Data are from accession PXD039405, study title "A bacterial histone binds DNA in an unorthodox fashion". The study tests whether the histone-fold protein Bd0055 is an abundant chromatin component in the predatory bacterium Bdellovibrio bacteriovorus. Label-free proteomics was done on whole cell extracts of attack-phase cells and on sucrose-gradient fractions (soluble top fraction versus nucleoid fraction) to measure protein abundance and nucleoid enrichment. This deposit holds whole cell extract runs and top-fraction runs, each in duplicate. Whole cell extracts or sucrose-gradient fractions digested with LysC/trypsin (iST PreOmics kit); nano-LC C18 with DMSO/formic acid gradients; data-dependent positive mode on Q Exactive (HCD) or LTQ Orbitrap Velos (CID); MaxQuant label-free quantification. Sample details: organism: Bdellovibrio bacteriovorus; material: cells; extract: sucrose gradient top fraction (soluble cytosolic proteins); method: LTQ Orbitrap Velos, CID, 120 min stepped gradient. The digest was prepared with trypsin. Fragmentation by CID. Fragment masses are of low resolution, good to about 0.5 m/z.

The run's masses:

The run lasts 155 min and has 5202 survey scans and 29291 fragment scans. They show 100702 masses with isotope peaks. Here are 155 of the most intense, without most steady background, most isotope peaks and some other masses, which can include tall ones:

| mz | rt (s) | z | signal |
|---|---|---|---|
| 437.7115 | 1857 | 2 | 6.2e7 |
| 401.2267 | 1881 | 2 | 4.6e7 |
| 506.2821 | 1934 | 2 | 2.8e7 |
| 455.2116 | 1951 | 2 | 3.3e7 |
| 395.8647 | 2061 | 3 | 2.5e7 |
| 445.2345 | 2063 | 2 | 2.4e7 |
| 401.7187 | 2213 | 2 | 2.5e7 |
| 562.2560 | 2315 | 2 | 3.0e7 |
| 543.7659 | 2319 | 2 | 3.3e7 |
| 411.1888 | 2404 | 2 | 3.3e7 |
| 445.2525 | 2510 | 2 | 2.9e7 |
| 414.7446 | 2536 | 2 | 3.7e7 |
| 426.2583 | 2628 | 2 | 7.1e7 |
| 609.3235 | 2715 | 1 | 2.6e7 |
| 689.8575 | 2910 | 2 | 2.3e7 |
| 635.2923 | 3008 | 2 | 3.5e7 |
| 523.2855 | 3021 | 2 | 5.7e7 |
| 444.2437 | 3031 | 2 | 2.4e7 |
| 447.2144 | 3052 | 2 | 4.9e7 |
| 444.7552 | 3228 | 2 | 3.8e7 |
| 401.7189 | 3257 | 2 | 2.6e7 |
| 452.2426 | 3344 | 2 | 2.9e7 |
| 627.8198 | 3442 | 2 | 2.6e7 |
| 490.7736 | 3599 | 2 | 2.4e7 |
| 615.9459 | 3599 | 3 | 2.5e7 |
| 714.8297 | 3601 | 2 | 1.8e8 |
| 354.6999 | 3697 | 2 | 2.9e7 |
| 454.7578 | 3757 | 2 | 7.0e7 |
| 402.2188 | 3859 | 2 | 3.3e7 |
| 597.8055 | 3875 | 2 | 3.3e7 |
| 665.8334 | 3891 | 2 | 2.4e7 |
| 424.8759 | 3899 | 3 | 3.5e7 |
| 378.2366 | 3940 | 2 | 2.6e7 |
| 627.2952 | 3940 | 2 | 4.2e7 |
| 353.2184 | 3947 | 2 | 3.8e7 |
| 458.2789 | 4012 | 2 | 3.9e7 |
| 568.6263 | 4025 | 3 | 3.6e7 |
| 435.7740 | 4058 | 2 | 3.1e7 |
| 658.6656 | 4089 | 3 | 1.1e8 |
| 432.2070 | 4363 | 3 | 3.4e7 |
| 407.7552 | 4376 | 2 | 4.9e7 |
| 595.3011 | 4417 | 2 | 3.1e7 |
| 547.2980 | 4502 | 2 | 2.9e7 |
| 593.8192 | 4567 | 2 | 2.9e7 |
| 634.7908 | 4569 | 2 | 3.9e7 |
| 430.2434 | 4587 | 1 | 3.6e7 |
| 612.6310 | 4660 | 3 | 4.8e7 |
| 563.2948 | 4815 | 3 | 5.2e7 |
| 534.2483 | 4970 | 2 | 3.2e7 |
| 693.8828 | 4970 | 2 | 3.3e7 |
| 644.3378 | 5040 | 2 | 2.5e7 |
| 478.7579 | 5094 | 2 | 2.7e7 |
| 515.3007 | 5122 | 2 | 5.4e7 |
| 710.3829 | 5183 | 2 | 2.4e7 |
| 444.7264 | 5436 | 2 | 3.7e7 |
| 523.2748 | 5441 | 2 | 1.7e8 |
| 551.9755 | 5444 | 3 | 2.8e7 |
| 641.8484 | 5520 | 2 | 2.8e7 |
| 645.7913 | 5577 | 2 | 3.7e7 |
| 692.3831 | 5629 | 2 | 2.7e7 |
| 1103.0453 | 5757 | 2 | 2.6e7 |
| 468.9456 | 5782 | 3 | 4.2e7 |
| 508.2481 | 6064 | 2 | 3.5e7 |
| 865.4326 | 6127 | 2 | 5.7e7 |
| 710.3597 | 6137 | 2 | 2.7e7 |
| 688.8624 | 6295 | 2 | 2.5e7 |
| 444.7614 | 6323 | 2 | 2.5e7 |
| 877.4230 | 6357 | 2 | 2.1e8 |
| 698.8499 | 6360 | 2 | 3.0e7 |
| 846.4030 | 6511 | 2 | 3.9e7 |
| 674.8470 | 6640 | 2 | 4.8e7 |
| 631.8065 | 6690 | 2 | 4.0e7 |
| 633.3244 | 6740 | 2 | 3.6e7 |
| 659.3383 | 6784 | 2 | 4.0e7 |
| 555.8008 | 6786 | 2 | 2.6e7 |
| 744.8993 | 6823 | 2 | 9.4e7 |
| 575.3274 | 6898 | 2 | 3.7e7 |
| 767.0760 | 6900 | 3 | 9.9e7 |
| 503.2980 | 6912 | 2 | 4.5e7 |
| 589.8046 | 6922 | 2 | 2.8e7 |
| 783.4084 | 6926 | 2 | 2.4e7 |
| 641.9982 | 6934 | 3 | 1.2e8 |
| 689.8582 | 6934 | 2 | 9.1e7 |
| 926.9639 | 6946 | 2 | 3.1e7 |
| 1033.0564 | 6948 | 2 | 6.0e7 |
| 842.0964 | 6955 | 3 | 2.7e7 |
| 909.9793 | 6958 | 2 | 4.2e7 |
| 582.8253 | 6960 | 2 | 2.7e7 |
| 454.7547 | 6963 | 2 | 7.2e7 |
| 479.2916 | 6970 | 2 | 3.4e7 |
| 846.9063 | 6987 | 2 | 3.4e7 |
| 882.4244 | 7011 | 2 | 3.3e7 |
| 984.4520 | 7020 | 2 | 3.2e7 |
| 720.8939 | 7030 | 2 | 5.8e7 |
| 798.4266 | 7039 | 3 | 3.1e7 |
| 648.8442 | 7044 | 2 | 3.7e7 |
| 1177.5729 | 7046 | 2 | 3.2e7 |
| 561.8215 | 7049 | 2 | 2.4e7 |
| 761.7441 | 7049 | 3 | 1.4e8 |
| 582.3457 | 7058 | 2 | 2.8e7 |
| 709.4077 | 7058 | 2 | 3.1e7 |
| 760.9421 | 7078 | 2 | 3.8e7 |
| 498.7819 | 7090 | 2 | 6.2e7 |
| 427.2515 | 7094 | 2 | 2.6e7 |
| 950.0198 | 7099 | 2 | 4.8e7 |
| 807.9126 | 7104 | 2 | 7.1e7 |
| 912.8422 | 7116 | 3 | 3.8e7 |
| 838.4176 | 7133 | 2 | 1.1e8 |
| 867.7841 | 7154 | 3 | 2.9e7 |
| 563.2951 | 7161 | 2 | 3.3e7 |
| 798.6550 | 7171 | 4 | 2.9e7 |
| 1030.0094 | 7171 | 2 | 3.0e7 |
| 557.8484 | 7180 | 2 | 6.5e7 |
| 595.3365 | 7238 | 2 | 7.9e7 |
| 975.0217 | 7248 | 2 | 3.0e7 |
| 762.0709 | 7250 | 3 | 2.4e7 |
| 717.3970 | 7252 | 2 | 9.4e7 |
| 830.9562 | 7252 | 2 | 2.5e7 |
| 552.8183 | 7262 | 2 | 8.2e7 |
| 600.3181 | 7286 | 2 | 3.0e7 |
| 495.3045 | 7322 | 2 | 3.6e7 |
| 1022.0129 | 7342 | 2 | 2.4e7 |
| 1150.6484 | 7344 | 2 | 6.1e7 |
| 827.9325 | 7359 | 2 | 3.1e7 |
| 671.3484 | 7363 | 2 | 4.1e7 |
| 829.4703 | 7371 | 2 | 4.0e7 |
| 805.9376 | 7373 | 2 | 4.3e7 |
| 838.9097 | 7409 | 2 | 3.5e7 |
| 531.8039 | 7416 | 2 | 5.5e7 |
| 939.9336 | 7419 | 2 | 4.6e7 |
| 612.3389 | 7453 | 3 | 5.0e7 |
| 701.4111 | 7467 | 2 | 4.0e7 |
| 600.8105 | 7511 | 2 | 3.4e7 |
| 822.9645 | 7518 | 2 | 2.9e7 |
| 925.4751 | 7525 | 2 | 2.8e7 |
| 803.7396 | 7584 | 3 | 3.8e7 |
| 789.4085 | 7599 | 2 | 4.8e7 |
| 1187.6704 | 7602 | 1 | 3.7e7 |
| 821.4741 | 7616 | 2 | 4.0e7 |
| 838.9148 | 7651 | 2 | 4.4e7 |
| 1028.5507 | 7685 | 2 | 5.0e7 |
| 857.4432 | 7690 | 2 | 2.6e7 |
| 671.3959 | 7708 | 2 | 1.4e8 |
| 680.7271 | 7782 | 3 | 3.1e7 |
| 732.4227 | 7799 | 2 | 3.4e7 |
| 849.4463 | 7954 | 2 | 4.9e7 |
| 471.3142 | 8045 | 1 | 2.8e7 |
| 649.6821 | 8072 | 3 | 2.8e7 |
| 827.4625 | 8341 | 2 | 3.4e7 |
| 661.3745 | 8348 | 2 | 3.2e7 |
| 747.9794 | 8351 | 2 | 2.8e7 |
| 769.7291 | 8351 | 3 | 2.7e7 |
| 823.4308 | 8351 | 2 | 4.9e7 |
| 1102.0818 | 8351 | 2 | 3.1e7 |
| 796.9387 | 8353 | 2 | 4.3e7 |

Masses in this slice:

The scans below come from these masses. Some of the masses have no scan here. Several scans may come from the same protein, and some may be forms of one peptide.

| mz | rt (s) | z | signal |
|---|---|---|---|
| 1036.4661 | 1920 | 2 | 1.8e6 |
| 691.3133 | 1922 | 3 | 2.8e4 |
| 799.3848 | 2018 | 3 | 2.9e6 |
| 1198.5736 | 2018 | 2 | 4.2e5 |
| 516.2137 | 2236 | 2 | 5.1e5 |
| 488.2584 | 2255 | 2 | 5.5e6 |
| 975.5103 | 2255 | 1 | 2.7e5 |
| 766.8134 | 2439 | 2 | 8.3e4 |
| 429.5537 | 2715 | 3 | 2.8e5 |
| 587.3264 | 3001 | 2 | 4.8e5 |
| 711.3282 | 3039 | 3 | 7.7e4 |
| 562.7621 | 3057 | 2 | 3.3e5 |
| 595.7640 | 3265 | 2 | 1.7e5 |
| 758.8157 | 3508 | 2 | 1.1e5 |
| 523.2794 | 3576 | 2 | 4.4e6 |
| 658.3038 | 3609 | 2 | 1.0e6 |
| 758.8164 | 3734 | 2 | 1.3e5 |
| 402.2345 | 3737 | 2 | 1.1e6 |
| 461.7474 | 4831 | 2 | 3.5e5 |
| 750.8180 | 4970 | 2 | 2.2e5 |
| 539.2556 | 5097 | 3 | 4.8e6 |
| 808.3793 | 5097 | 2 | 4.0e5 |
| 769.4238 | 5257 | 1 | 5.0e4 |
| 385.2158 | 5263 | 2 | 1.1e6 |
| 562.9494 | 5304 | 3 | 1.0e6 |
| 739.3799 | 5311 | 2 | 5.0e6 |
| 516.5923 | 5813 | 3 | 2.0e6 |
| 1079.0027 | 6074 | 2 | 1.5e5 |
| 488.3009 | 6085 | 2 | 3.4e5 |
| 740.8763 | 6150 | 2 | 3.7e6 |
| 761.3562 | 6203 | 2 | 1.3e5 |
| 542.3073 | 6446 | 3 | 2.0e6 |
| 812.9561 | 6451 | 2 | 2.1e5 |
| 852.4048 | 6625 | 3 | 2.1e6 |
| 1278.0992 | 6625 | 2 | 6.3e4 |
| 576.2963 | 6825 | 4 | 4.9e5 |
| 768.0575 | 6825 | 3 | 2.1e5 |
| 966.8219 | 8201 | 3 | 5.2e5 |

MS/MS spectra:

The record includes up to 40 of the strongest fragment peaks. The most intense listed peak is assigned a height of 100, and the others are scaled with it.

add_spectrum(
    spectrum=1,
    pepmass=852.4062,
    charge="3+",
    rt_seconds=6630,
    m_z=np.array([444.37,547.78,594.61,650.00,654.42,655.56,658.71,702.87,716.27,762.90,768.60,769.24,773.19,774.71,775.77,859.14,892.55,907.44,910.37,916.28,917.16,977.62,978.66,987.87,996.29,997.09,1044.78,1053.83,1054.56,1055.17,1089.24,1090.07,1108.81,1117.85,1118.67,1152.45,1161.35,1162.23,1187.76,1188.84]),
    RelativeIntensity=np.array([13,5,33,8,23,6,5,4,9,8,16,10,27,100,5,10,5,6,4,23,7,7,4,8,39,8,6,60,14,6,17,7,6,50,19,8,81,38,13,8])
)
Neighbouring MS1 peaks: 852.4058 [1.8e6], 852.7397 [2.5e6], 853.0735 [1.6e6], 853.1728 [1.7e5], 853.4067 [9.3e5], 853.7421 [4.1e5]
Peak assignments: [(444.37, "y4"), (654.42, "y6"), (977.62, "y8"), (1187.76, "y10"), (594.61, "y10^2"), (716.27, "y12^2"), (773.19, "y13^2"), (859.14, "y15^2"), (916.28, "y16^2"), (996.29, "y17^2"), (1053.83, "y18^2"), (702.87, "y18^3"), (1089.24, "y19^2"), (1117.85, "y20^2"), (1161.35, "y21^2"), (774.71, "y21^3"), (910.37, "b9"), (650.00, "y11-H2O^2"), (1044.78, "y18-H2O^2"), (1108.81, "y20-H2O^2"), (655.56, "y6 M+1"), (978.66, "y8 M+1"), (1188.84, "y10 M+1")]
Sequence: SFSGADC[Carbamidomethyl]NATNNEPIWHPIPSIK
Match confidence: confident, 99%
Other candidates: none

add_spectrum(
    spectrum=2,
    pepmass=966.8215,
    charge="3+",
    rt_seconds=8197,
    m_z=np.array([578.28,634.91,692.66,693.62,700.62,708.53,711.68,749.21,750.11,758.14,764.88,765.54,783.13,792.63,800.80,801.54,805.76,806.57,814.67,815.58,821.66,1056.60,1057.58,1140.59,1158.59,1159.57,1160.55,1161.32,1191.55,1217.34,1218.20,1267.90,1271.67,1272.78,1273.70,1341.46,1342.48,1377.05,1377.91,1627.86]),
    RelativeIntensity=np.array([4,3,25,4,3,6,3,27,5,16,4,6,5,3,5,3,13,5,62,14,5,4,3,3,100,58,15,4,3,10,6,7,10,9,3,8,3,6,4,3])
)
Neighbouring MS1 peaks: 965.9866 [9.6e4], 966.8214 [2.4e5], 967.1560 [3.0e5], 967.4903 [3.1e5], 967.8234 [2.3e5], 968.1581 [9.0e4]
Peak assignments: none
Sequence: no confident match

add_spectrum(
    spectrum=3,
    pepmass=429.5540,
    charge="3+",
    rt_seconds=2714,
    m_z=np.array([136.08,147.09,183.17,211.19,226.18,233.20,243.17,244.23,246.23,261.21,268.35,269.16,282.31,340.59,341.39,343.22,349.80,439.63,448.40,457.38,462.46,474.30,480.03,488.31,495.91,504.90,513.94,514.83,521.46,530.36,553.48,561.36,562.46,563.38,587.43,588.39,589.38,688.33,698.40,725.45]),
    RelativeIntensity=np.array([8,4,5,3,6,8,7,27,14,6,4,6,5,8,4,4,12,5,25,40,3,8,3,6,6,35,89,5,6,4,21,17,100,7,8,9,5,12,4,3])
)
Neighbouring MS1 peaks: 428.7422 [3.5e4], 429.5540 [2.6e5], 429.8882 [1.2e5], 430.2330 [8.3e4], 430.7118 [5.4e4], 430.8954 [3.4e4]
Peak assignments: [(246.23, "y2"), (474.30, "y4"), (561.36, "y5"), (698.40, "y6"), (349.80, "y6^2"), (513.94, "y9^2"), (562.46, "y10^2"), (261.21, "b2"), (521.46, "b9^2"), (504.90, "y9-H2O^2"), (553.48, "y10-H2O^2"), (243.17, "b2-H2O"), (233.20, "a2")]
Sequence: YPLSQHSVEAR
Match confidence: confident, 99%
Other candidates: none

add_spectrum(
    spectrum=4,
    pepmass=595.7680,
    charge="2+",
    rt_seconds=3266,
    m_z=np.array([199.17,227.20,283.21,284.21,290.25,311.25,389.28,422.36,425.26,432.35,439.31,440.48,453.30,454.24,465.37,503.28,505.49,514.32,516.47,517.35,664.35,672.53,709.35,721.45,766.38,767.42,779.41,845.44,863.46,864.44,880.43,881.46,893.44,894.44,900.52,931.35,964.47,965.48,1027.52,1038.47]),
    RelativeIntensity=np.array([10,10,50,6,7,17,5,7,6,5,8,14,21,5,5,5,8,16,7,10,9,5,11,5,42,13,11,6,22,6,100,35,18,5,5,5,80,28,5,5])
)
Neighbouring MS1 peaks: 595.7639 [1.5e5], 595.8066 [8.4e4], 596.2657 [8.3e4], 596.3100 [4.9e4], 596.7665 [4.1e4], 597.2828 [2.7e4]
Peak assignments: [(290.25, "y2"), (453.30, "y3"), (709.35, "y5"), (766.38, "y6"), (880.43, "y7"), (1027.52, "y8"), (514.32, "y8^2"), (311.25, "b2"), (425.26, "b3"), (863.46, "y7-NH3"), (465.37, "b4-NH3"), (721.45, "b6-NH3"), (283.21, "a2"), (767.42, "y6 M+1"), (864.44, "y7-NH3 M+1"), (881.46, "y7 M+1")]
Sequence: YFNGQQYDR
Match confidence: fairly confident, 90%
Other candidates: none

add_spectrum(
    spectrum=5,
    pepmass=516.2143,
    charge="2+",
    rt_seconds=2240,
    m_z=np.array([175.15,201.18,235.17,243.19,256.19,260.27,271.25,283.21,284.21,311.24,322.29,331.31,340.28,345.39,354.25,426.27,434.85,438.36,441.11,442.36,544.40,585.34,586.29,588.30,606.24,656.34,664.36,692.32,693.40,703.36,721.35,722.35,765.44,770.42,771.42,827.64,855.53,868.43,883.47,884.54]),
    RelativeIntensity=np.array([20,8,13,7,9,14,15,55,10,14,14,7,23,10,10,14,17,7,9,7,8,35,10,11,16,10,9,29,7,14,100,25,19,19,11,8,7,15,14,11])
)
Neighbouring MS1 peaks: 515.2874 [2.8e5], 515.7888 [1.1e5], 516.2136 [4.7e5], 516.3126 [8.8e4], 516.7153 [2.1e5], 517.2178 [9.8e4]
Peak assignments: [(243.19, "y2"), (340.28, "y3"), (606.24, "y5"), (721.35, "y6"), (868.43, "y7"), (434.85, "y7^2"), (311.24, "b2"), (426.27, "b3"), (692.32, "b5"), (322.29, "y3-H2O"), (588.30, "y5-H2O"), (703.36, "y6-H2O"), (283.21, "a2"), (664.36, "a5"), (693.40, "b5 M+1"), (722.35, "y6 M+1")]
Sequence: YFDEHPHS
Match confidence: confident, 99%
Other candidates: none

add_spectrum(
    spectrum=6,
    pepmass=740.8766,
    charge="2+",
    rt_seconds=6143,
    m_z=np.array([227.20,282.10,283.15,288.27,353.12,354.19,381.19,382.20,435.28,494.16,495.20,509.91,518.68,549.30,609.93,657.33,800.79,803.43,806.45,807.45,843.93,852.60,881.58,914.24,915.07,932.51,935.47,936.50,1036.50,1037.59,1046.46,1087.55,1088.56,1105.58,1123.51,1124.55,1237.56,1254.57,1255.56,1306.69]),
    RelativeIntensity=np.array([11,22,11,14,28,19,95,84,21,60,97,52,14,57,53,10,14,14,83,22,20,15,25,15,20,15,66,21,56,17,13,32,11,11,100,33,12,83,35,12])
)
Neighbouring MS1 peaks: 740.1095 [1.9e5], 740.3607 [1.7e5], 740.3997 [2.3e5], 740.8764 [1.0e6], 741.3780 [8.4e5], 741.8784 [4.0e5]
Peak assignments: [(288.27, "y2"), (435.28, "y3"), (549.30, "y4"), (806.45, "y6"), (935.47, "y7"), (1036.50, "y8"), (518.68, "y8^2"), (1123.51, "y9"), (1254.57, "y10"), (227.20, "b2"), (803.43, "b7"), (932.51, "b8"), (1046.46, "b9"), (1306.69, "b11"), (1105.58, "y9-H2O"), (1237.56, "y10-NH3"), (657.33, "b6-H2O"), (807.45, "y6 M+1"), (936.50, "y7 M+1"), (1037.59, "y8 M+1"), (1124.55, "y9 M+1"), (1255.56, "y10 M+1")]
Sequence: LIMSTEQENFIR
Match confidence: confident, 99%
Other candidates: none

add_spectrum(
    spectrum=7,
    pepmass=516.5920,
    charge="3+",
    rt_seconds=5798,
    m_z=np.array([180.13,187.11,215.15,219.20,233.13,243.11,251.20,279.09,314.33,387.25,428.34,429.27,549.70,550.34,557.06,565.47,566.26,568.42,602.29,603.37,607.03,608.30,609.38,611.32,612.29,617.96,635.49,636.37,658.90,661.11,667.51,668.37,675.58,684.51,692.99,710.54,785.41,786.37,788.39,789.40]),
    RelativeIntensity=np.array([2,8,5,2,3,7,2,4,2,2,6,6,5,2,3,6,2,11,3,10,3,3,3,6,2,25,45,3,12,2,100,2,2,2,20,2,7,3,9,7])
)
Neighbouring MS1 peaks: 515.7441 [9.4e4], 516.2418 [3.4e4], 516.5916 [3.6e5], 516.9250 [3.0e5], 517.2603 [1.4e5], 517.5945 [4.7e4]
Peak assignments: [(568.42, "y10^2"), (617.96, "y11^2"), (667.51, "y12^2"), (215.15, "b2"), (314.33, "b3"), (187.11, "a2")]
Sequence: TLVVGHDFNFGADR
Match confidence: leaning, 75%
Other candidates: other (doubtful, 25%)

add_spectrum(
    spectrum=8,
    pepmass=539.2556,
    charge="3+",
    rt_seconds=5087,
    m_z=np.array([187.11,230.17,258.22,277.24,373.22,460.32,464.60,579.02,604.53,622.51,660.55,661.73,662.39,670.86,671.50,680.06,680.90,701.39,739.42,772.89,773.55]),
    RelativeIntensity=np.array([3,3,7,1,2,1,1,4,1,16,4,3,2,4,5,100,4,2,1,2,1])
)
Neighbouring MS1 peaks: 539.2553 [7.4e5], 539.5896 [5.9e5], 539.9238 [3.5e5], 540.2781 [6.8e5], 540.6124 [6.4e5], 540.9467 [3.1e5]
Peak assignments: [(739.42, "y7"), (579.02, "y11^2"), (622.51, "y12^2"), (680.06, "y13^2"), (258.22, "b2"), (373.22, "b3"), (187.11, "b3^2"), (670.86, "y13-H2O^2"), (230.17, "a2")]
Sequence: AWDSTMNAGDVALHK
Match confidence: fairly confident, 90%
Other candidates: none

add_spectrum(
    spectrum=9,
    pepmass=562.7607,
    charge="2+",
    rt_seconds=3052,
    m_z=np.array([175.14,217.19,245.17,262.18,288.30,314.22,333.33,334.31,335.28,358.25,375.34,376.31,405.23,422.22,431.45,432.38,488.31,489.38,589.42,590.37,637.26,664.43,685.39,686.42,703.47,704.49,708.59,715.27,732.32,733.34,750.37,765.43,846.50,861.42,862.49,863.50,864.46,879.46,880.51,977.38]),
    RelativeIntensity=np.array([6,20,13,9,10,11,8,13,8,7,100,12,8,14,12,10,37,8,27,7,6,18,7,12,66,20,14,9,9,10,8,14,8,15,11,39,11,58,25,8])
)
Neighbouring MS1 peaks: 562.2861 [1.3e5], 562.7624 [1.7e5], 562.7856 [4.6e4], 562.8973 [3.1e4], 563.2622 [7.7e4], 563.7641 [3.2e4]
Peak assignments: [(175.14, "y1"), (288.30, "y2"), (375.34, "y3"), (488.31, "y4"), (589.42, "y5"), (703.47, "y6"), (863.50, "y7"), (262.18, "b2"), (422.22, "b3"), (637.26, "b5"), (750.37, "b6"), (358.25, "y3-NH3"), (685.39, "y6-H2O"), (686.42, "y6-NH3"), (846.50, "y7-NH3"), (405.23, "b3-NH3"), (732.32, "b6-H2O"), (733.34, "b6-NH3"), (376.31, "y3 M+1"), (489.38, "y4 M+1"), (590.37, "y5 M+1"), (704.49, "y6 M+1"), (864.46, "y7 M+1")]
Sequence: M[Oxidation]NC[Carbamidomethyl]NTISLR
Match confidence: confident, 99%
Other candidates: none

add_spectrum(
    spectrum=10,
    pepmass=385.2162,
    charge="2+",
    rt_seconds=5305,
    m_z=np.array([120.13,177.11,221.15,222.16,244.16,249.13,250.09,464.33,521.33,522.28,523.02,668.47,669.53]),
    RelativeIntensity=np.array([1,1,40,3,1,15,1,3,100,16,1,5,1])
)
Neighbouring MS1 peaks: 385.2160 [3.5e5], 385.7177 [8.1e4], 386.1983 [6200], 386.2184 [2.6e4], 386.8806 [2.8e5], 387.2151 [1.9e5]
Peak assignments: [(464.33, "y4"), (521.33, "y5"), (668.47, "y6"), (249.13, "b2"), (221.15, "a2"), (120.13, "imm F"), (522.28, "y5 M+1"), (669.53, "y6 M+1")]
Sequence: TFGGFLK
Match confidence: confident, 99%
Other candidates: none

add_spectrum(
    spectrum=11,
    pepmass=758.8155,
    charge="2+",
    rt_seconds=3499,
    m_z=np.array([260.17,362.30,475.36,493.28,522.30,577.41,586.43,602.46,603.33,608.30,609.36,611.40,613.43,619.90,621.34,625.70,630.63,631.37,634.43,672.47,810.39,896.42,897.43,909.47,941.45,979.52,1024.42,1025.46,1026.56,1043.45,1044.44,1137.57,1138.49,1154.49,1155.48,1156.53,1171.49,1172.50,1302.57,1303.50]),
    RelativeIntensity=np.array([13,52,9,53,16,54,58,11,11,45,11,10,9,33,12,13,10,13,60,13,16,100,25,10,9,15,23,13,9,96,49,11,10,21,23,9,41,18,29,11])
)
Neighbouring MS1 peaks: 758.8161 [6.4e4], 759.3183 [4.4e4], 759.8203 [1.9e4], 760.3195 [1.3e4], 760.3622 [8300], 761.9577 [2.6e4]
Peak assignments: [(362.30, "y3"), (493.28, "y4"), (608.30, "y5"), (896.42, "y7"), (1043.45, "y8"), (522.30, "y8^2"), (1171.49, "y9"), (586.43, "y9^2"), (1302.57, "y10"), (621.34, "b5"), (909.47, "b7"), (1024.42, "b8"), (1155.48, "b9"), (475.36, "y4-H2O"), (1154.49, "y9-NH3"), (577.41, "y9-H2O^2"), (609.36, "y5 M+1"), (897.43, "y7 M+1"), (1044.44, "y8 M+1"), (1156.53, "b9 M+1"), (1172.50, "y9 M+1"), (1303.50, "y10 M+1")]
Sequence: TLMQM[Oxidation]C[Carbamidomethyl]QDMSQK
Match confidence: confident, 99%
Other candidates: none

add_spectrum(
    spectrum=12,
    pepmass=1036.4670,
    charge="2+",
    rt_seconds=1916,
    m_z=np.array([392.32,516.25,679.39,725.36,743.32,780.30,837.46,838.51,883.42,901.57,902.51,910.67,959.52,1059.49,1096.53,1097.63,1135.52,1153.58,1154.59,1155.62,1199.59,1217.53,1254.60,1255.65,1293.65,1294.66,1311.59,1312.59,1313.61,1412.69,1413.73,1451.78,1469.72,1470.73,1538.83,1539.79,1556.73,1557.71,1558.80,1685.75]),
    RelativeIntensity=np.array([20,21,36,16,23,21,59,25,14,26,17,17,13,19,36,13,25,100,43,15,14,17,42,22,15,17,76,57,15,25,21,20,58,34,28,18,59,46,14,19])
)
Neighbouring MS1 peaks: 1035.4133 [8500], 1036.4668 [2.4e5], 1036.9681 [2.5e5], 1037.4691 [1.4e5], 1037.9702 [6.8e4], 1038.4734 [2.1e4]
Peak assignments: [(392.32, "y4"), (679.39, "y7"), (780.30, "y8"), (837.46, "y9"), (1096.53, "y12"), (1153.58, "y13"), (1254.60, "y14"), (1311.59, "y15"), (1412.69, "y16"), (1469.72, "y17"), (1556.73, "y18"), (1685.75, "y19"), (516.25, "b5"), (1135.52, "y13-H2O"), (1293.65, "y15-H2O"), (1294.66, "y15-NH3"), (1451.78, "y17-H2O"), (743.32, "b8-H2O"), (1059.49, "b12-H2O"), (1217.53, "b14-H2O"), (838.51, "y9 M+1"), (1097.63, "y12 M+1"), (1154.59, "y13 M+1"), (1255.65, "y14 M+1"), (1312.59, "y15 M+1"), (1413.73, "y16 M+1"), (1470.73, "y17 M+1"), (1557.71, "y18 M+1")]
Sequence: PTSTESGTGTGTGTGTGTESGTK
Match confidence: confident, 99%
Other candidates: none

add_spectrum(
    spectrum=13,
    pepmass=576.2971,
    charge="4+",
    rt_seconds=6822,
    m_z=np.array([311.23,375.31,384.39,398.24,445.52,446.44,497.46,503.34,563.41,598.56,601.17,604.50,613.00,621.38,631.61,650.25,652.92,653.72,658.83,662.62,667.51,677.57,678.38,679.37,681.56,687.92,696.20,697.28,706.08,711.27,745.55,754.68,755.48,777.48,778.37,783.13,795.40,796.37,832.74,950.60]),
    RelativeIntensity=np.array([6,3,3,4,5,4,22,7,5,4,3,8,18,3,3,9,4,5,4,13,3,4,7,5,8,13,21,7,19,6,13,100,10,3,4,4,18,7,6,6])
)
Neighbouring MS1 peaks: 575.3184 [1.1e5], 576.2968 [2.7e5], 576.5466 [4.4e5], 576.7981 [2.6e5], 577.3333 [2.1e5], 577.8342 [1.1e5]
Peak assignments: [(613.00, "y10^2"), (662.62, "y11^2"), (706.08, "y12^2"), (754.68, "y13^2"), (832.74, "y15^2"), (696.20, "b6"), (795.40, "b7"), (745.55, "y13-H2O^2"), (497.46, "y13-H2O^3"), (311.23, "b3-H2O"), (678.38, "b6-H2O"), (778.37, "b7-NH3"), (604.50, "y16^3 or y10-NH3^2"), (697.28, "b6 M+1"), (796.37, "b7 M+1")]
Sequence: EAQYFGVPSVVYTFHPHPVK
Match confidence: confident, 99%
Other candidates: none

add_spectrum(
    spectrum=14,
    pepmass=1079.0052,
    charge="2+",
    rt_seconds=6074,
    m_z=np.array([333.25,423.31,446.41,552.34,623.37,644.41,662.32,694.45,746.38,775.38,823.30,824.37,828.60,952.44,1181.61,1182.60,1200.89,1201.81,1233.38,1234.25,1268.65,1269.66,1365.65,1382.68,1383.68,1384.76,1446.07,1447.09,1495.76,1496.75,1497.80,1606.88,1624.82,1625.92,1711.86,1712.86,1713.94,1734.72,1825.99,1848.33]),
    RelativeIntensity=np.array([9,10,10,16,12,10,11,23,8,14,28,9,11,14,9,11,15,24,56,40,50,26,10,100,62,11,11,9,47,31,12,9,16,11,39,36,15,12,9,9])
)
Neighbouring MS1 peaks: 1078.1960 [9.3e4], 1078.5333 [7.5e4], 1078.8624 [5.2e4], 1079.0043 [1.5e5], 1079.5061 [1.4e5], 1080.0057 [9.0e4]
Peak assignments: [(423.31, "y3"), (552.34, "y4"), (623.37, "y5"), (694.45, "y6"), (823.30, "y7"), (952.44, "y8"), (1181.61, "y10"), (1268.65, "y11"), (1382.68, "y12"), (1495.76, "y13"), (1624.82, "y14"), (1711.86, "y15"), (333.25, "b3"), (446.41, "b4"), (662.32, "b6"), (775.38, "b7"), (1734.72, "b16"), (1365.65, "y12-NH3"), (1606.88, "y14-H2O"), (644.41, "b6-H2O"), (824.37, "y7 M+1"), (1269.66, "y11 M+1"), (1383.68, "y12 M+1"), (1496.75, "y13 M+1"), (1625.92, "y14 M+1"), (1712.86, "y15 M+1")]
Sequence: M[Oxidation]GQISEINSQTEEAAEIYK
Match confidence: confident, 99%
Other candidates: none

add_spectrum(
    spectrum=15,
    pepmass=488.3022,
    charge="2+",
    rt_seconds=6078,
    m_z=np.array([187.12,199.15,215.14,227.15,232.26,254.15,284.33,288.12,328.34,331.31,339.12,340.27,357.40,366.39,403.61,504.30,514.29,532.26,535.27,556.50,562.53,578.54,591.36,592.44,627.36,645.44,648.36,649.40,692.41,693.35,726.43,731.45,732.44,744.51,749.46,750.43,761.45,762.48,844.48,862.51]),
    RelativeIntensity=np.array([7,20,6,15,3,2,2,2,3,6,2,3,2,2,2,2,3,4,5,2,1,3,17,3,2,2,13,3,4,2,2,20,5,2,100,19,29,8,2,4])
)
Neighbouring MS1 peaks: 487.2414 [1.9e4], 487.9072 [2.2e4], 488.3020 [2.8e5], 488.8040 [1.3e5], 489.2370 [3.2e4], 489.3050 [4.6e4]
Peak assignments: [(232.26, "y2"), (331.31, "y3"), (591.36, "y5"), (692.41, "y6"), (749.46, "y7"), (862.51, "y8"), (227.15, "b2"), (284.33, "b3"), (532.26, "b5"), (645.44, "b6"), (744.51, "b7"), (215.14, "y2-NH3"), (731.45, "y7-H2O"), (844.48, "y8-H2O"), (514.29, "b5-H2O"), (627.36, "b6-H2O"), (726.43, "b7-H2O"), (199.15, "a2"), (592.44, "y5 M+1"), (693.35, "y6 M+1"), (750.43, "y7 M+1")]
Sequence: IIGTFIVGR
Match confidence: confident, 99%
Other candidates: none

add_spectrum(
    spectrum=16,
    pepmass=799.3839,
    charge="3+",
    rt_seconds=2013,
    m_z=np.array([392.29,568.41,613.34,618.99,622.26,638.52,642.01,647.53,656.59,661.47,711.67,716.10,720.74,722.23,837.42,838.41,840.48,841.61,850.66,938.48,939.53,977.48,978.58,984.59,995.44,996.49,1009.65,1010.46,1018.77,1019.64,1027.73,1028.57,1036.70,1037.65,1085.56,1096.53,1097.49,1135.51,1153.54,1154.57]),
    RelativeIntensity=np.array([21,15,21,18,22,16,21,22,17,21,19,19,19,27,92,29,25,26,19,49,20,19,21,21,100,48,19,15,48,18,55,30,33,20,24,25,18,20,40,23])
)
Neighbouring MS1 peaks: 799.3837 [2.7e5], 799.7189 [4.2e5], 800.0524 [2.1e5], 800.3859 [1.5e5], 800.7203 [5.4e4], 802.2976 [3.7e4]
Relative to scan 12, the neutral mass is about 324.21 Da heavier. The peaks in common include scan 12's y4, y9, y12 and y13. Shifted by that mass: that scan's b5 to 840.48 (b8 here).
Peak assignments: [(392.29, "y4"), (837.42, "y9"), (938.48, "y10"), (995.44, "y11"), (1096.53, "y12"), (1153.54, "y13"), (656.59, "y15^2"), (1036.70, "y23^2"), (840.48, "b8"), (984.59, "b10"), (1085.56, "b11"), (977.48, "y11-H2O"), (1135.51, "y13-H2O"), (568.41, "y13-H2O^2"), (618.99, "y14-H2O^2"), (613.34, "b13-H2O^2"), (642.01, "b14-H2O^2"), (850.66, "b19-H2O^2"), (622.26, "y6 or b13^2"), (838.41, "y9 M+1"), (939.53, "y10 M+1"), (996.49, "y11 M+1"), (1097.49, "y12 M+1"), (1154.57, "y13 M+1")]
Sequence: PVKPTSTESGTGTGTGTGTGTESGTK
Match confidence: fairly confident, 90%
Other candidates: none

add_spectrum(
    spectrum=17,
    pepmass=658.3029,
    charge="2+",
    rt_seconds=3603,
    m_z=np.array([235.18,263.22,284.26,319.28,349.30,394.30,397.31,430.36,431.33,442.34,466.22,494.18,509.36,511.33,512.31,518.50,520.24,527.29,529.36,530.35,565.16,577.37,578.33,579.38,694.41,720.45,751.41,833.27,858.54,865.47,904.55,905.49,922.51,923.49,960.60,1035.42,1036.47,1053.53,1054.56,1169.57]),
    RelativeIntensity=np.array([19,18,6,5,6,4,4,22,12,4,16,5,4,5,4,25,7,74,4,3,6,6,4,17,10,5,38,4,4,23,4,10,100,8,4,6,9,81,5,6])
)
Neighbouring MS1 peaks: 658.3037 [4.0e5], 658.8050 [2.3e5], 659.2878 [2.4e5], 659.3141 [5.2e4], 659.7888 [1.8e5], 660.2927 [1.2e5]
Peak assignments: [(319.28, "y3"), (466.22, "y4"), (579.38, "y5"), (694.41, "y6"), (751.41, "y7"), (865.47, "y8"), (922.51, "y9"), (1053.53, "y10"), (527.29, "y10^2"), (263.22, "b2"), (394.30, "b3"), (565.16, "b5"), (1169.57, "b11"), (904.55, "y9-H2O"), (905.49, "y9-NH3"), (1035.42, "y10-H2O"), (1036.47, "y10-NH3"), (518.50, "y10-H2O^2"), (720.45, "b7-NH3"), (235.18, "a2"), (923.49, "y9 M+1"), (1054.56, "y10 M+1")]
Sequence: VYMGNGDIM[Oxidation]TAK
Match confidence: leaning, 75%
Other candidates: VYMGNGDIMTSK (doubtful, 20%)
Different peptides fit this precursor.

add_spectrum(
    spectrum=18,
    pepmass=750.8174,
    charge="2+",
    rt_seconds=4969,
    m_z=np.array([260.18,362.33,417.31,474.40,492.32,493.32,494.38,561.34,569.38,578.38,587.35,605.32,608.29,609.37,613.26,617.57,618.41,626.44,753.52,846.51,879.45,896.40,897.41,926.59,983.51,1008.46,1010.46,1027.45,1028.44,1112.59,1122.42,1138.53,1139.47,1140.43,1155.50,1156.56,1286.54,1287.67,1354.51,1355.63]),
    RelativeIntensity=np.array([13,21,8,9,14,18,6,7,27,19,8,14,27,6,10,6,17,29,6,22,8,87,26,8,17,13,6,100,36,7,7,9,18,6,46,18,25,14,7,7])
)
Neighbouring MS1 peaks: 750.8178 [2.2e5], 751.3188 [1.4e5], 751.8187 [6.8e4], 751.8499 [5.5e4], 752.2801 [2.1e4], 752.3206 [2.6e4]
Against scan 11, this peptide measures about 16.00 Da lighter. Shared peaks include scan 11's y3, y4, y5 and y7. Moved by the same mass: scan 11's b5 to 605.32, b8 to 1008.46, b9 to 1139.47, y8 to 1027.45, y9 to 1155.50.
Peak assignments: [(362.33, "y3"), (493.32, "y4"), (608.29, "y5"), (896.40, "y7"), (1027.45, "y8"), (1155.50, "y9"), (578.38, "y9^2"), (1286.54, "y10"), (474.40, "b4"), (605.32, "b5"), (1008.46, "b8"), (1139.47, "b9"), (1354.51, "b11"), (879.45, "y7-NH3"), (1010.46, "y8-NH3"), (1138.53, "y9-NH3"), (569.38, "y9-H2O^2"), (587.35, "b5-H2O"), (1122.42, "b9-NH3"), (494.38, "y4 M+1"), (609.37, "y5 M+1"), (897.41, "y7 M+1"), (1028.44, "y8 M+1"), (1140.43, "b9 M+1"), (1156.56, "y9 M+1"), (1287.67, "y10 M+1"), (1355.63, "b11 M+1")]
Sequence: TLMQMC[Carbamidomethyl]QDMSQK
Match confidence: confident, 99%
Other candidates: none

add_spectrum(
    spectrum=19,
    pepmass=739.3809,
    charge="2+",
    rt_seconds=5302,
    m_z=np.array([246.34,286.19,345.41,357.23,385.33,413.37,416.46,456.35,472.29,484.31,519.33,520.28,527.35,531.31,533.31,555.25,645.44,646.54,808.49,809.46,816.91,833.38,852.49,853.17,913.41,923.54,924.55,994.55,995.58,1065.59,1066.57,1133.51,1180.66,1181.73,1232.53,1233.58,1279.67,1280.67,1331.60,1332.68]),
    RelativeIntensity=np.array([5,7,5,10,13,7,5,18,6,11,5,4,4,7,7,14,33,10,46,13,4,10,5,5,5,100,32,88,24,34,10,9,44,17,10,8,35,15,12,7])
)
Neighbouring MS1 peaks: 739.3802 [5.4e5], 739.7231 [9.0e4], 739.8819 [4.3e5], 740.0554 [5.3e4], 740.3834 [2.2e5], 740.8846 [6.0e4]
Peak assignments: [(246.34, "y2"), (345.41, "y3"), (416.46, "y4"), (531.31, "y5"), (645.44, "y6"), (808.49, "y7"), (923.54, "y8"), (994.55, "y9"), (1065.59, "y10"), (533.31, "y10^2"), (1180.66, "y11"), (1279.67, "y12"), (413.37, "b4"), (484.31, "b5"), (555.25, "b6"), (833.38, "b8"), (1133.51, "b11"), (1232.53, "b12"), (1331.60, "b13"), (385.33, "a4"), (456.35, "a5"), (527.35, "a6"), (646.54, "y6 M+1"), (809.46, "y7 M+1"), (924.55, "y8 M+1"), (995.58, "y9 M+1"), (1066.57, "y10 M+1"), (1181.73, "y11 M+1"), (1233.58, "b12 M+1"), (1280.67, "y12 M+1"), (1332.68, "b13 M+1")]
Sequence: VVVDAADYNDAVVK
Match confidence: confident, 99%
Other candidates: none

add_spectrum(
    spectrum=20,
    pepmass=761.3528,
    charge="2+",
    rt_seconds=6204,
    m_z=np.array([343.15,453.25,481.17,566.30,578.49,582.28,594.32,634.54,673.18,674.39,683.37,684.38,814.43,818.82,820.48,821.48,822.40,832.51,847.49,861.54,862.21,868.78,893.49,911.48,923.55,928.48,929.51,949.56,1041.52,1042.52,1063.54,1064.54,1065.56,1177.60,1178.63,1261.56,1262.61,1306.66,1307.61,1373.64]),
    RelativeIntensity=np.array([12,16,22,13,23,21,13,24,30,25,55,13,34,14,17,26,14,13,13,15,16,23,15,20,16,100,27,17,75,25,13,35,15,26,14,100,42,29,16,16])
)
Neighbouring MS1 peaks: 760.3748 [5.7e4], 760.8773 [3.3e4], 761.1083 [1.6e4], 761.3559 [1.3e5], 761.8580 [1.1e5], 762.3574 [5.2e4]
Peak assignments: [(582.28, "y5"), (683.37, "y6"), (814.43, "y7"), (928.48, "y8"), (1041.52, "y9"), (1261.56, "y11"), (481.17, "b4"), (594.32, "b5"), (911.48, "y8-NH3"), (821.48, "b7-H2O"), (453.25, "a4"), (566.30, "a5"), (684.38, "y6 M+1"), (929.51, "y8 M+1"), (1042.52, "y9 M+1"), (1262.61, "y11 M+1")]
Sequence: LM[Oxidation]GYINMTFNSSK
Match confidence: fairly confident, 90%
Other candidates: none

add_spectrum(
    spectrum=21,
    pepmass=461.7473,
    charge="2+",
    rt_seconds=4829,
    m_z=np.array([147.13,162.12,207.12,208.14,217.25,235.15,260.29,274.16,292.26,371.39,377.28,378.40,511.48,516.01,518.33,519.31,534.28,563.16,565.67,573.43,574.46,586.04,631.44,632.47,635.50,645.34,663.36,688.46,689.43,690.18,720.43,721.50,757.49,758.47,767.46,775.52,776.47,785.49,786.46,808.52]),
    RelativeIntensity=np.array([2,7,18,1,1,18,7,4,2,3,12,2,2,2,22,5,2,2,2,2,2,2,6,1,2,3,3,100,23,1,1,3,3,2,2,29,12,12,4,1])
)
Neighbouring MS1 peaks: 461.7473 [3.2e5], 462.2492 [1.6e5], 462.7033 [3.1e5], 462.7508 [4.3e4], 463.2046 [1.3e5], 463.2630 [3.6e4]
Peak assignments: [(147.13, "y1"), (260.29, "y2"), (518.33, "y4"), (631.44, "y5"), (688.46, "y6"), (775.52, "y7"), (235.15, "b2"), (534.28, "b5"), (663.36, "b6"), (776.47, "b7"), (371.39, "y3-H2O"), (757.49, "y7-H2O"), (274.16, "b3-H2O"), (645.34, "b6-H2O"), (207.12, "a2"), (377.28, "a4"), (519.31, "y4 M+1"), (632.47, "y5 M+1"), (689.43, "y6 M+1")]
Sequence: FSGIEELK
Match confidence: confident, 99%
Other candidates: none

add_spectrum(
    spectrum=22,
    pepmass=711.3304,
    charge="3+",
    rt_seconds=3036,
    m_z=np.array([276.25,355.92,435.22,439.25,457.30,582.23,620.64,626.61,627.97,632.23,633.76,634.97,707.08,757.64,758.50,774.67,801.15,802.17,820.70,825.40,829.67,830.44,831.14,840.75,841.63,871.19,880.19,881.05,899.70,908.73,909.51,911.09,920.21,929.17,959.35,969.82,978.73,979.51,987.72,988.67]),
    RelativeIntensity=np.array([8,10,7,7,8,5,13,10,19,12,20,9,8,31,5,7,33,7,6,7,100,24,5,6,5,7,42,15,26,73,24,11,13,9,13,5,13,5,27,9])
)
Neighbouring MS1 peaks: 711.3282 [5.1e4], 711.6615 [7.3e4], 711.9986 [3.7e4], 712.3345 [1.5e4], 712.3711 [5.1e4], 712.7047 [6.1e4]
Peak assignments: [(276.25, "y2"), (355.92, "y5^2"), (825.40, "y6"), (627.97, "y11^2"), (707.08, "y13^2"), (757.64, "y14^2"), (801.15, "y15^2"), (829.67, "y16^2"), (880.19, "y17^2"), (908.73, "y18^2"), (959.35, "y19^2"), (987.72, "y20^2"), (929.17, "b20^2"), (457.30, "b6-H2O")]
Sequence: GTGTGTGSTGTGGTTIDYRDEK
Match confidence: confident, 99%
Other candidates: none

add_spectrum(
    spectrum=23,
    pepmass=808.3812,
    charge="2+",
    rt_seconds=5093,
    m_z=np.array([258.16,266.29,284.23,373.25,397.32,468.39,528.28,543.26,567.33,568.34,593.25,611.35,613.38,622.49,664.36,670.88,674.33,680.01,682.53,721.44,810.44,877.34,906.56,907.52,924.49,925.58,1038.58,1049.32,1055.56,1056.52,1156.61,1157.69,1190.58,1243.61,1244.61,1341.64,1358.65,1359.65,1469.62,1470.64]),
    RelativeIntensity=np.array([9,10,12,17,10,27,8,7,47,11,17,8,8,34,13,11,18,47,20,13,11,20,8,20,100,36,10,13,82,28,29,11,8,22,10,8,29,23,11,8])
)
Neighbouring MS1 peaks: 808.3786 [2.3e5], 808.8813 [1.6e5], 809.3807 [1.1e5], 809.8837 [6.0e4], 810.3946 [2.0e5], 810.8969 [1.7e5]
Same neutral mass as scan 8, at another charge and at about the same time. The peaks in common include that scan's b2, b3, y12^2 and y13^2.
Peak assignments: [(284.23, "y2"), (397.32, "y3"), (468.39, "y4"), (567.33, "y5"), (682.53, "y6"), (810.44, "y8"), (924.49, "y9"), (1055.56, "y10"), (528.28, "y10^2"), (1156.61, "y11"), (1243.61, "y12"), (622.49, "y12^2"), (1358.65, "y13"), (680.01, "y13^2"), (258.16, "b2"), (373.25, "b3"), (877.34, "b8"), (1049.32, "b10"), (1469.62, "b14"), (721.44, "y7-H2O"), (906.56, "y9-H2O"), (907.52, "y9-NH3"), (1038.58, "y10-NH3"), (613.38, "y12-H2O^2"), (1341.64, "y13-NH3"), (670.88, "y13-H2O^2"), (543.26, "b5-H2O"), (674.33, "b6-H2O"), (664.36, "y6-H2O or a6"), (568.34, "y5 M+1"), (925.58, "y9 M+1"), (1056.52, "y10 M+1"), (1157.69, "y11 M+1"), (1244.61, "y12 M+1"), (1359.65, "y13 M+1"), (1470.64, "b14 M+1")]
Sequence: AWDSTMNAGDVALHK
Match confidence: confident, 99%
Other candidates: none

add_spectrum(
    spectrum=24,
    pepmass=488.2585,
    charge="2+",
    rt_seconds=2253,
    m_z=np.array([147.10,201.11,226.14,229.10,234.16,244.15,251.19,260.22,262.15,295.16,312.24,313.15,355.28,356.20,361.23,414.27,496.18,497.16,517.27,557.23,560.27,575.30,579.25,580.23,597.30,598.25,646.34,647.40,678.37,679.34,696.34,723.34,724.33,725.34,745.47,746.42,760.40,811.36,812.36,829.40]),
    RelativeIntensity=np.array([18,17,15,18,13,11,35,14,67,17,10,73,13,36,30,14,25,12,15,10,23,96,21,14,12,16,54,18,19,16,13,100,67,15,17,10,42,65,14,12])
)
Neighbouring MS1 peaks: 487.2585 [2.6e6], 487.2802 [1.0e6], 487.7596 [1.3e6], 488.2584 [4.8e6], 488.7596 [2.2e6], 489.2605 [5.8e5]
Peak assignments: [(147.10, "y1"), (262.15, "y2"), (361.23, "y3"), (575.30, "y5"), (646.34, "y6"), (760.40, "y7"), (829.40, "b8"), (244.15, "y2-H2O"), (313.15, "b3-NH3"), (496.18, "b5-H2O"), (597.30, "b6-H2O"), (598.25, "b6-NH3"), (696.34, "b7-H2O"), (811.36, "b8-H2O"), (647.40, "y6 M+1")]
Sequence: QSNALTVDK
Match confidence: confident, 98%
Other candidates: none

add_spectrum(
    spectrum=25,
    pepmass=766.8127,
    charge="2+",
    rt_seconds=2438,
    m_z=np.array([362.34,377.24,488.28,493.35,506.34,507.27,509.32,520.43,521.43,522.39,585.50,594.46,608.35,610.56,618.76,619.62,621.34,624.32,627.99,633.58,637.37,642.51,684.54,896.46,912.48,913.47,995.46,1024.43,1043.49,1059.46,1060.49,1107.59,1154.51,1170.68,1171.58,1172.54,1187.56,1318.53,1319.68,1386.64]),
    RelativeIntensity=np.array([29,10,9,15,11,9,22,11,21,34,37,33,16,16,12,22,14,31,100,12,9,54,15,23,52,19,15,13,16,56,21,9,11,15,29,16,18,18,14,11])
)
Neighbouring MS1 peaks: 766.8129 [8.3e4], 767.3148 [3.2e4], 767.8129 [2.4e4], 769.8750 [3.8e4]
Relative to scan 11, this peptide measures about 15.99 Da heavier. Shared peaks include that scan's b5, b8 and y3. Moved by the same mass: scan 11's b9 to 1171.58, y4 to 509.32, y5 to 624.32, y7 to 912.48, y8 to 1059.46.
Peak assignments: [(362.34, "y3"), (509.32, "y4"), (624.32, "y5"), (912.48, "y7"), (1059.46, "y8"), (1187.56, "y9"), (594.46, "y9^2"), (1318.53, "y10"), (621.34, "b5"), (1024.43, "b8"), (1171.58, "b9"), (1386.64, "b11"), (521.43, "y8-H2O^2"), (585.50, "y9-H2O^2"), (1154.51, "b9-NH3"), (913.47, "y7 M+1"), (1060.49, "y8 M+1"), (1172.54, "b9 M+1"), (1319.68, "y10 M+1")]
Sequence: TLMQM[Oxidation]C[Carbamidomethyl]QDM[Oxidation]SQK
Match confidence: fairly confident, 85%
Other candidates: TLM[Oxidation]QMC[Carbamidomethyl]QDM[Oxidation]SQK (doubtful, 10%)
The doubt is over which residue is modified.

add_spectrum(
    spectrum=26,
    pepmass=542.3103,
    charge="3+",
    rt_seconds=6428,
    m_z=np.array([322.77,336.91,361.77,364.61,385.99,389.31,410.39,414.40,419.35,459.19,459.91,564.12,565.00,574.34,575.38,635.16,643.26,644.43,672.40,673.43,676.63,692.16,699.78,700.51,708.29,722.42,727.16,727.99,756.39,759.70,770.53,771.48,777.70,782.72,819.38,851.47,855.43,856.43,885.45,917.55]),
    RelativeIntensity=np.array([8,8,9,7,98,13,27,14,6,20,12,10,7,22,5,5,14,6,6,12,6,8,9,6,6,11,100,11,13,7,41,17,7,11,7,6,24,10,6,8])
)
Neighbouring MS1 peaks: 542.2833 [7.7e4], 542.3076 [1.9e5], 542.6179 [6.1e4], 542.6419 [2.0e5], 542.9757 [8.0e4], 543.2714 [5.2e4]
Peak assignments: [(574.34, "y5"), (673.43, "y6"), (770.53, "y7"), (385.99, "y7^2"), (917.55, "y8"), (459.19, "y8^2"), (676.63, "y12^2"), (727.16, "y13^2"), (777.70, "y14^2"), (708.29, "b7"), (855.43, "b8"), (419.35, "b8-H2O^2"), (575.38, "y5 M+1"), (771.48, "y7 M+1"), (856.43, "b8 M+1")]
Sequence: ATTSHPLFPVLNSLK
Match confidence: fairly confident, 90%
Other candidates: none

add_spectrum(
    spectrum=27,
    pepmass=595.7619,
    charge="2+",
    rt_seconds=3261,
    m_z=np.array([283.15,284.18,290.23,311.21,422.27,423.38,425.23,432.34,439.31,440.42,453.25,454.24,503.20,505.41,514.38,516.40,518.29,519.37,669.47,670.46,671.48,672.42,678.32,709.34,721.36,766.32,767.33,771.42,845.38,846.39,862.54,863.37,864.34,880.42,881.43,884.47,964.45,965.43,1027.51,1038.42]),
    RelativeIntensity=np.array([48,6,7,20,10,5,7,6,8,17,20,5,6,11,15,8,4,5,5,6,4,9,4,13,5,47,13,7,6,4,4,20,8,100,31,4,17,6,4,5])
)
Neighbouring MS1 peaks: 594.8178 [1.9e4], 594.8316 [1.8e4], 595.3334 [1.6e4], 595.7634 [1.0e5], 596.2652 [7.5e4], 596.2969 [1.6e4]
Same precursor as scan 4 and at about the same time. The peaks in common include scan 4's b3, y2, y3, y5, y6, y7, y8 and y8^2.
Peak assignments: [(290.23, "y2"), (453.25, "y3"), (709.34, "y5"), (766.32, "y6"), (880.42, "y7"), (1027.51, "y8"), (514.38, "y8^2"), (311.21, "b2"), (425.23, "b3"), (862.54, "y7-H2O"), (863.37, "y7-NH3"), (505.41, "y8-H2O^2"), (721.36, "b6-NH3"), (884.47, "b7-NH3"), (283.15, "a2"), (767.33, "y6 M+1"), (864.34, "y7-NH3 M+1"), (881.43, "y7 M+1")]
Sequence: YFNGQQYDR
Match confidence: confident, 99%
Other candidates: none

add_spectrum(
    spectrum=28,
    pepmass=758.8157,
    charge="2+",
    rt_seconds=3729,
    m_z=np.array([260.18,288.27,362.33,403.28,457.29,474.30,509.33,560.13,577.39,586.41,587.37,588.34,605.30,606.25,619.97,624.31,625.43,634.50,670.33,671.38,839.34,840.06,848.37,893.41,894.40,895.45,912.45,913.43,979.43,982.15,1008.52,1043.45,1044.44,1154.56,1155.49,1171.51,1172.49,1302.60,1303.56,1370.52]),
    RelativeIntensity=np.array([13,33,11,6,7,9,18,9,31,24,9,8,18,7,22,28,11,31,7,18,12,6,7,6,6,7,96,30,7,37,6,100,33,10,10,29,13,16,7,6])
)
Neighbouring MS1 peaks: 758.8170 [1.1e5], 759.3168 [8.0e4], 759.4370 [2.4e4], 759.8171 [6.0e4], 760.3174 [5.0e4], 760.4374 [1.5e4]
The same precursor as scan 11, but 4 min later. A modification may sit on another residue here, which would move the fragments between the two sites. Recurring here: that scan's b9, y3, y8, y9, y9^2 and y10.
Peak assignments: [(362.33, "y3"), (509.33, "y4"), (624.31, "y5"), (912.45, "y7"), (1043.45, "y8"), (1171.51, "y9"), (586.41, "y9^2"), (1302.60, "y10"), (474.30, "b4"), (605.30, "b5"), (893.41, "b7"), (1008.52, "b8"), (1155.49, "b9"), (1370.52, "b11"), (894.40, "y7-H2O"), (895.45, "y7-NH3"), (1154.56, "y9-NH3"), (457.29, "b4-NH3"), (577.39, "y9-H2O^2 or a5"), (625.43, "y5 M+1"), (913.43, "y7 M+1"), (1044.44, "y8 M+1"), (1172.49, "y9 M+1"), (1303.56, "y10 M+1")]
Sequence: TLMQMC[Carbamidomethyl]QDM[Oxidation]SQK
Match confidence: confident, 99%
Other candidates: none

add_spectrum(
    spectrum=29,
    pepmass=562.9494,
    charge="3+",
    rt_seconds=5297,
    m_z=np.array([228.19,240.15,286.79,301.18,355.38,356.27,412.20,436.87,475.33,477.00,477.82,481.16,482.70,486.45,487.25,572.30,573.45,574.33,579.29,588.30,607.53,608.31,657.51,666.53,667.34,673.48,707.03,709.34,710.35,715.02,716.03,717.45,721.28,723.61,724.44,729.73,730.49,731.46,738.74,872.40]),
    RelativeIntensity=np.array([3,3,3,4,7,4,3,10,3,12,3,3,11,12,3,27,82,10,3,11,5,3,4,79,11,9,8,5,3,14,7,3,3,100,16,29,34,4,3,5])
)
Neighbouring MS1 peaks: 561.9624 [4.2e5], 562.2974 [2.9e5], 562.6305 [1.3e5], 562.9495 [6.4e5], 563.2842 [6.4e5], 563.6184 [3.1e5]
Peak assignments: [(475.33, "y4"), (572.30, "y5"), (286.79, "y5^2"), (709.34, "y6"), (872.40, "y7"), (436.87, "y7^2"), (486.45, "y8^2"), (573.45, "y10^2"), (666.53, "y11^2"), (723.61, "y12^2"), (482.70, "y12^3"), (710.35, "y6 M+1")]
Sequence: AGINWSSVYHPQATR
Match confidence: confident, 99%
Other candidates: none

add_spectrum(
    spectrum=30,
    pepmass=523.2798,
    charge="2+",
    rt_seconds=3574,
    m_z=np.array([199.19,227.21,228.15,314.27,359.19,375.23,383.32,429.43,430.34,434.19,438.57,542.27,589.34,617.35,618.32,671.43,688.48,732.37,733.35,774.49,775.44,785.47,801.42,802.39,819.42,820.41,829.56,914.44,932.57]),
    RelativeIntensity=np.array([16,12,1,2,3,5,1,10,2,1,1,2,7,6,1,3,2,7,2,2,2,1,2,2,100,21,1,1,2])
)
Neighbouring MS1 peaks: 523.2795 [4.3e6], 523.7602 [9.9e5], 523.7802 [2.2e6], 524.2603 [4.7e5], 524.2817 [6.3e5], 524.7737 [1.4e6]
Peak assignments: [(375.23, "y3"), (617.35, "y5"), (732.37, "y6"), (819.42, "y7"), (227.21, "b2"), (314.27, "b3"), (429.43, "b4"), (671.43, "b6"), (785.47, "b7"), (801.42, "y7-H2O"), (914.44, "y8-H2O"), (199.19, "a2"), (430.34, "b4 M+1"), (618.32, "y5 M+1"), (733.35, "y6 M+1"), (820.41, "y7 M+1")]
Sequence: LISDLENNK
Match confidence: confident, 99%
Other candidates: none

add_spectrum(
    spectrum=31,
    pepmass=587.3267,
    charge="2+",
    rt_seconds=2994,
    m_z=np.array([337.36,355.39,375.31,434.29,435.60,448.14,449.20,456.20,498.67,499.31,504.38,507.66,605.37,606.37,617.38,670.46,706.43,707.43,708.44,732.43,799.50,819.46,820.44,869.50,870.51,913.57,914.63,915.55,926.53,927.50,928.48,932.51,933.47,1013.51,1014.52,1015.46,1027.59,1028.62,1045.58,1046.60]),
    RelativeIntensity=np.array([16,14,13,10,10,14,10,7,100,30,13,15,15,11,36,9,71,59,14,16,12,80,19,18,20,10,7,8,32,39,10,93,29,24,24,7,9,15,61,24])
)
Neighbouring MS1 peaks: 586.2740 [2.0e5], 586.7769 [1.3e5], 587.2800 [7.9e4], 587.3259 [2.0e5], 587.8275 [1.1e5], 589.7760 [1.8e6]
Relative to scan 30, this peptide measures about 128.09 Da heavier. Recurring here: that scan's y3, y5, y6 and y7. Shifted by that mass: that scan's b2 to 355.39 (b3 here), b6 to 799.50 (b7 here), b7 to 913.57 (b8 here).
Peak assignments: [(375.31, "y3"), (504.38, "y4"), (617.38, "y5"), (732.43, "y6"), (819.46, "y7"), (932.51, "y8"), (1045.58, "y9"), (355.39, "b3"), (670.46, "b6"), (799.50, "b7"), (913.57, "b8"), (1027.59, "b9"), (1028.62, "y9-NH3"), (337.36, "b3-H2O"), (820.44, "y7 M+1"), (933.47, "y8 M+1"), (1046.60, "y9 M+1")]
Sequence: KLISDLENNK
Match confidence: confident, 99%
Other candidates: none

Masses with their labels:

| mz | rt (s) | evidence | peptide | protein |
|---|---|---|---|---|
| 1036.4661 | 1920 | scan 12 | PTSTESGTGTGTGTGTGTESGTK | Uncharacterized protein (Q6ML11) |
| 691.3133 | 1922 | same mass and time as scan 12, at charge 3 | PTSTESGTGTGTGTGTGTESGTK | Uncharacterized protein (Q6ML11) |
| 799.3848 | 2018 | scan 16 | PVKPTSTESGTGTGTGTGTGTESGTK | Uncharacterized protein (Q6ML11) |
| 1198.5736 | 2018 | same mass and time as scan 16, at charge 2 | PVKPTSTESGTGTGTGTGTGTESGTK | Uncharacterized protein (Q6ML11) |
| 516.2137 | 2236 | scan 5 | YFDEHPHS | ribC |
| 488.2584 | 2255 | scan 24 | QSNALTVDK | Uncharacterized protein (Q6ML11) |
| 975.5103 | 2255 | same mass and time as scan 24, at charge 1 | QSNALTVDK | Uncharacterized protein (Q6ML11) |
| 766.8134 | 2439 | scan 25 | TLMQM[Oxidation]C[Carbamidomethyl]QDM[Oxidation]SQK (site uncertain) | Uncharacterized protein (Q6ML11) |
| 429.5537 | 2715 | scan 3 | YPLSQHSVEAR | Outer membrane lipoprotein BamD-like domain-containing protein (Q6MLB2) |
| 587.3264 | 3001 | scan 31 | KLISDLENNK | Uncharacterized protein (Q6ML11) |
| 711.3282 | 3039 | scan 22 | GTGTGTGSTGTGGTTIDYRDEK | Uncharacterized protein (Q6ML11) |
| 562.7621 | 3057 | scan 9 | M[Oxidation]NC[Carbamidomethyl]NTISLR | Uncharacterized protein (Q6ML11) |
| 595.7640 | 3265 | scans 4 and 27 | YFNGQQYDR | Outer membrane lipoprotein BamD-like domain-containing protein (Q6MLB2) |
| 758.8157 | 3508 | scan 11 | TLMQM[Oxidation]C[Carbamidomethyl]QDMSQK | Uncharacterized protein (Q6ML11) |
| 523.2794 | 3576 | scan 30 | LISDLENNK | Uncharacterized protein (Q6ML11) |
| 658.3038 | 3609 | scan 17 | VYMGNGDIM[Oxidation]TAK (uncertain) | Uncharacterized protein (Q6ML11), if the peptide is right |
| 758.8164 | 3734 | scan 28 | TLMQMC[Carbamidomethyl]QDM[Oxidation]SQK | Uncharacterized protein (Q6ML11) |
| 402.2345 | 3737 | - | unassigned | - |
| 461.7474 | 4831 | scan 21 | FSGIEELK | ribC |
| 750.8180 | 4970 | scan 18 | TLMQMC[Carbamidomethyl]QDMSQK | Uncharacterized protein (Q6ML11) |
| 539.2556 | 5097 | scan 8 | AWDSTMNAGDVALHK | Uncharacterized protein (Q6ML11) |
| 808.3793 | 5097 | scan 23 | AWDSTMNAGDVALHK | Uncharacterized protein (Q6ML11) |
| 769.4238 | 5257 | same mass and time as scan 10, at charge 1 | TFGGFLK | Uncharacterized protein (Q6ML11) |
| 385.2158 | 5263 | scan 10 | TFGGFLK | Uncharacterized protein (Q6ML11) |
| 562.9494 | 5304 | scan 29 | AGINWSSVYHPQATR | Uncharacterized protein (Q6ML11) |
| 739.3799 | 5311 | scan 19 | VVVDAADYNDAVVK | Uncharacterized protein (Q6ML11) |
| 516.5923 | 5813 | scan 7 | TLVVGHDFNFGADR (uncertain) | ribC, if the peptide is right |
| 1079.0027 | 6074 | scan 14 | M[Oxidation]GQISEINSQTEEAAEIYK | Outer membrane lipoprotein BamD-like domain-containing protein (Q6MLB2) |
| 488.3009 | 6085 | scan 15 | IIGTFIVGR | Uncharacterized protein (Q6ML11) |
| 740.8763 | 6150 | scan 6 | LIMSTEQENFIR | Uncharacterized protein (Q6ML11) |
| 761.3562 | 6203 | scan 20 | LM[Oxidation]GYINMTFNSSK | Uncharacterized protein (Q6ML11) |
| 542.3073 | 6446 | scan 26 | ATTSHPLFPVLNSLK | Uncharacterized protein (Q6ML11) |
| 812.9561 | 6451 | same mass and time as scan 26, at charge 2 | ATTSHPLFPVLNSLK | Uncharacterized protein (Q6ML11) |
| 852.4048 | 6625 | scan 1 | SFSGADC[Carbamidomethyl]NATNNEPIWHPIPSIK | Uncharacterized protein (Q6ML11) |
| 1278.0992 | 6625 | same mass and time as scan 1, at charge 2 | SFSGADC[Carbamidomethyl]NATNNEPIWHPIPSIK | Uncharacterized protein (Q6ML11) |
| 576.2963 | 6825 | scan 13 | EAQYFGVPSVVYTFHPHPVK | ribC |
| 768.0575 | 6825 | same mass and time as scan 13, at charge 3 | EAQYFGVPSVVYTFHPHPVK | ribC |
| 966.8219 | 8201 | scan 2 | unassigned | - |

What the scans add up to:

- Scans 1, 6, 8, 9, 10, 11, 12, 15, 16, 18, 19, 20, 22, 23, 24, 25, 26, 28, 29, 30 and 31: 17 peptides of Uncharacterized protein (Bd2212, Q6ML11). These scans cover residues 96-107, 143-157, 245-259, 343-349, 376-387, 426-434, 442-455, 536-561, 581-602, 616-625, 724-736, 868-876, 886-900, 913-935 and 941-949 of its 995 residues. Scan 17 may belong here too.
- Scans 3, 4, 14 and 27: 3 peptides of Outer membrane lipoprotein BamD-like domain-containing protein (Bd2102, Q6MLB2). These scans cover residues 113-121, 133-143 and 183-201 of its 224 residues.
- Scans 5, 13 and 21: 3 peptides of Riboflavin biosynthesis protein (ribC, Q6MMW6). These scans cover residues 41-60, 287-294 and 307-314 of its 314 residues. Scan 7 may belong here too.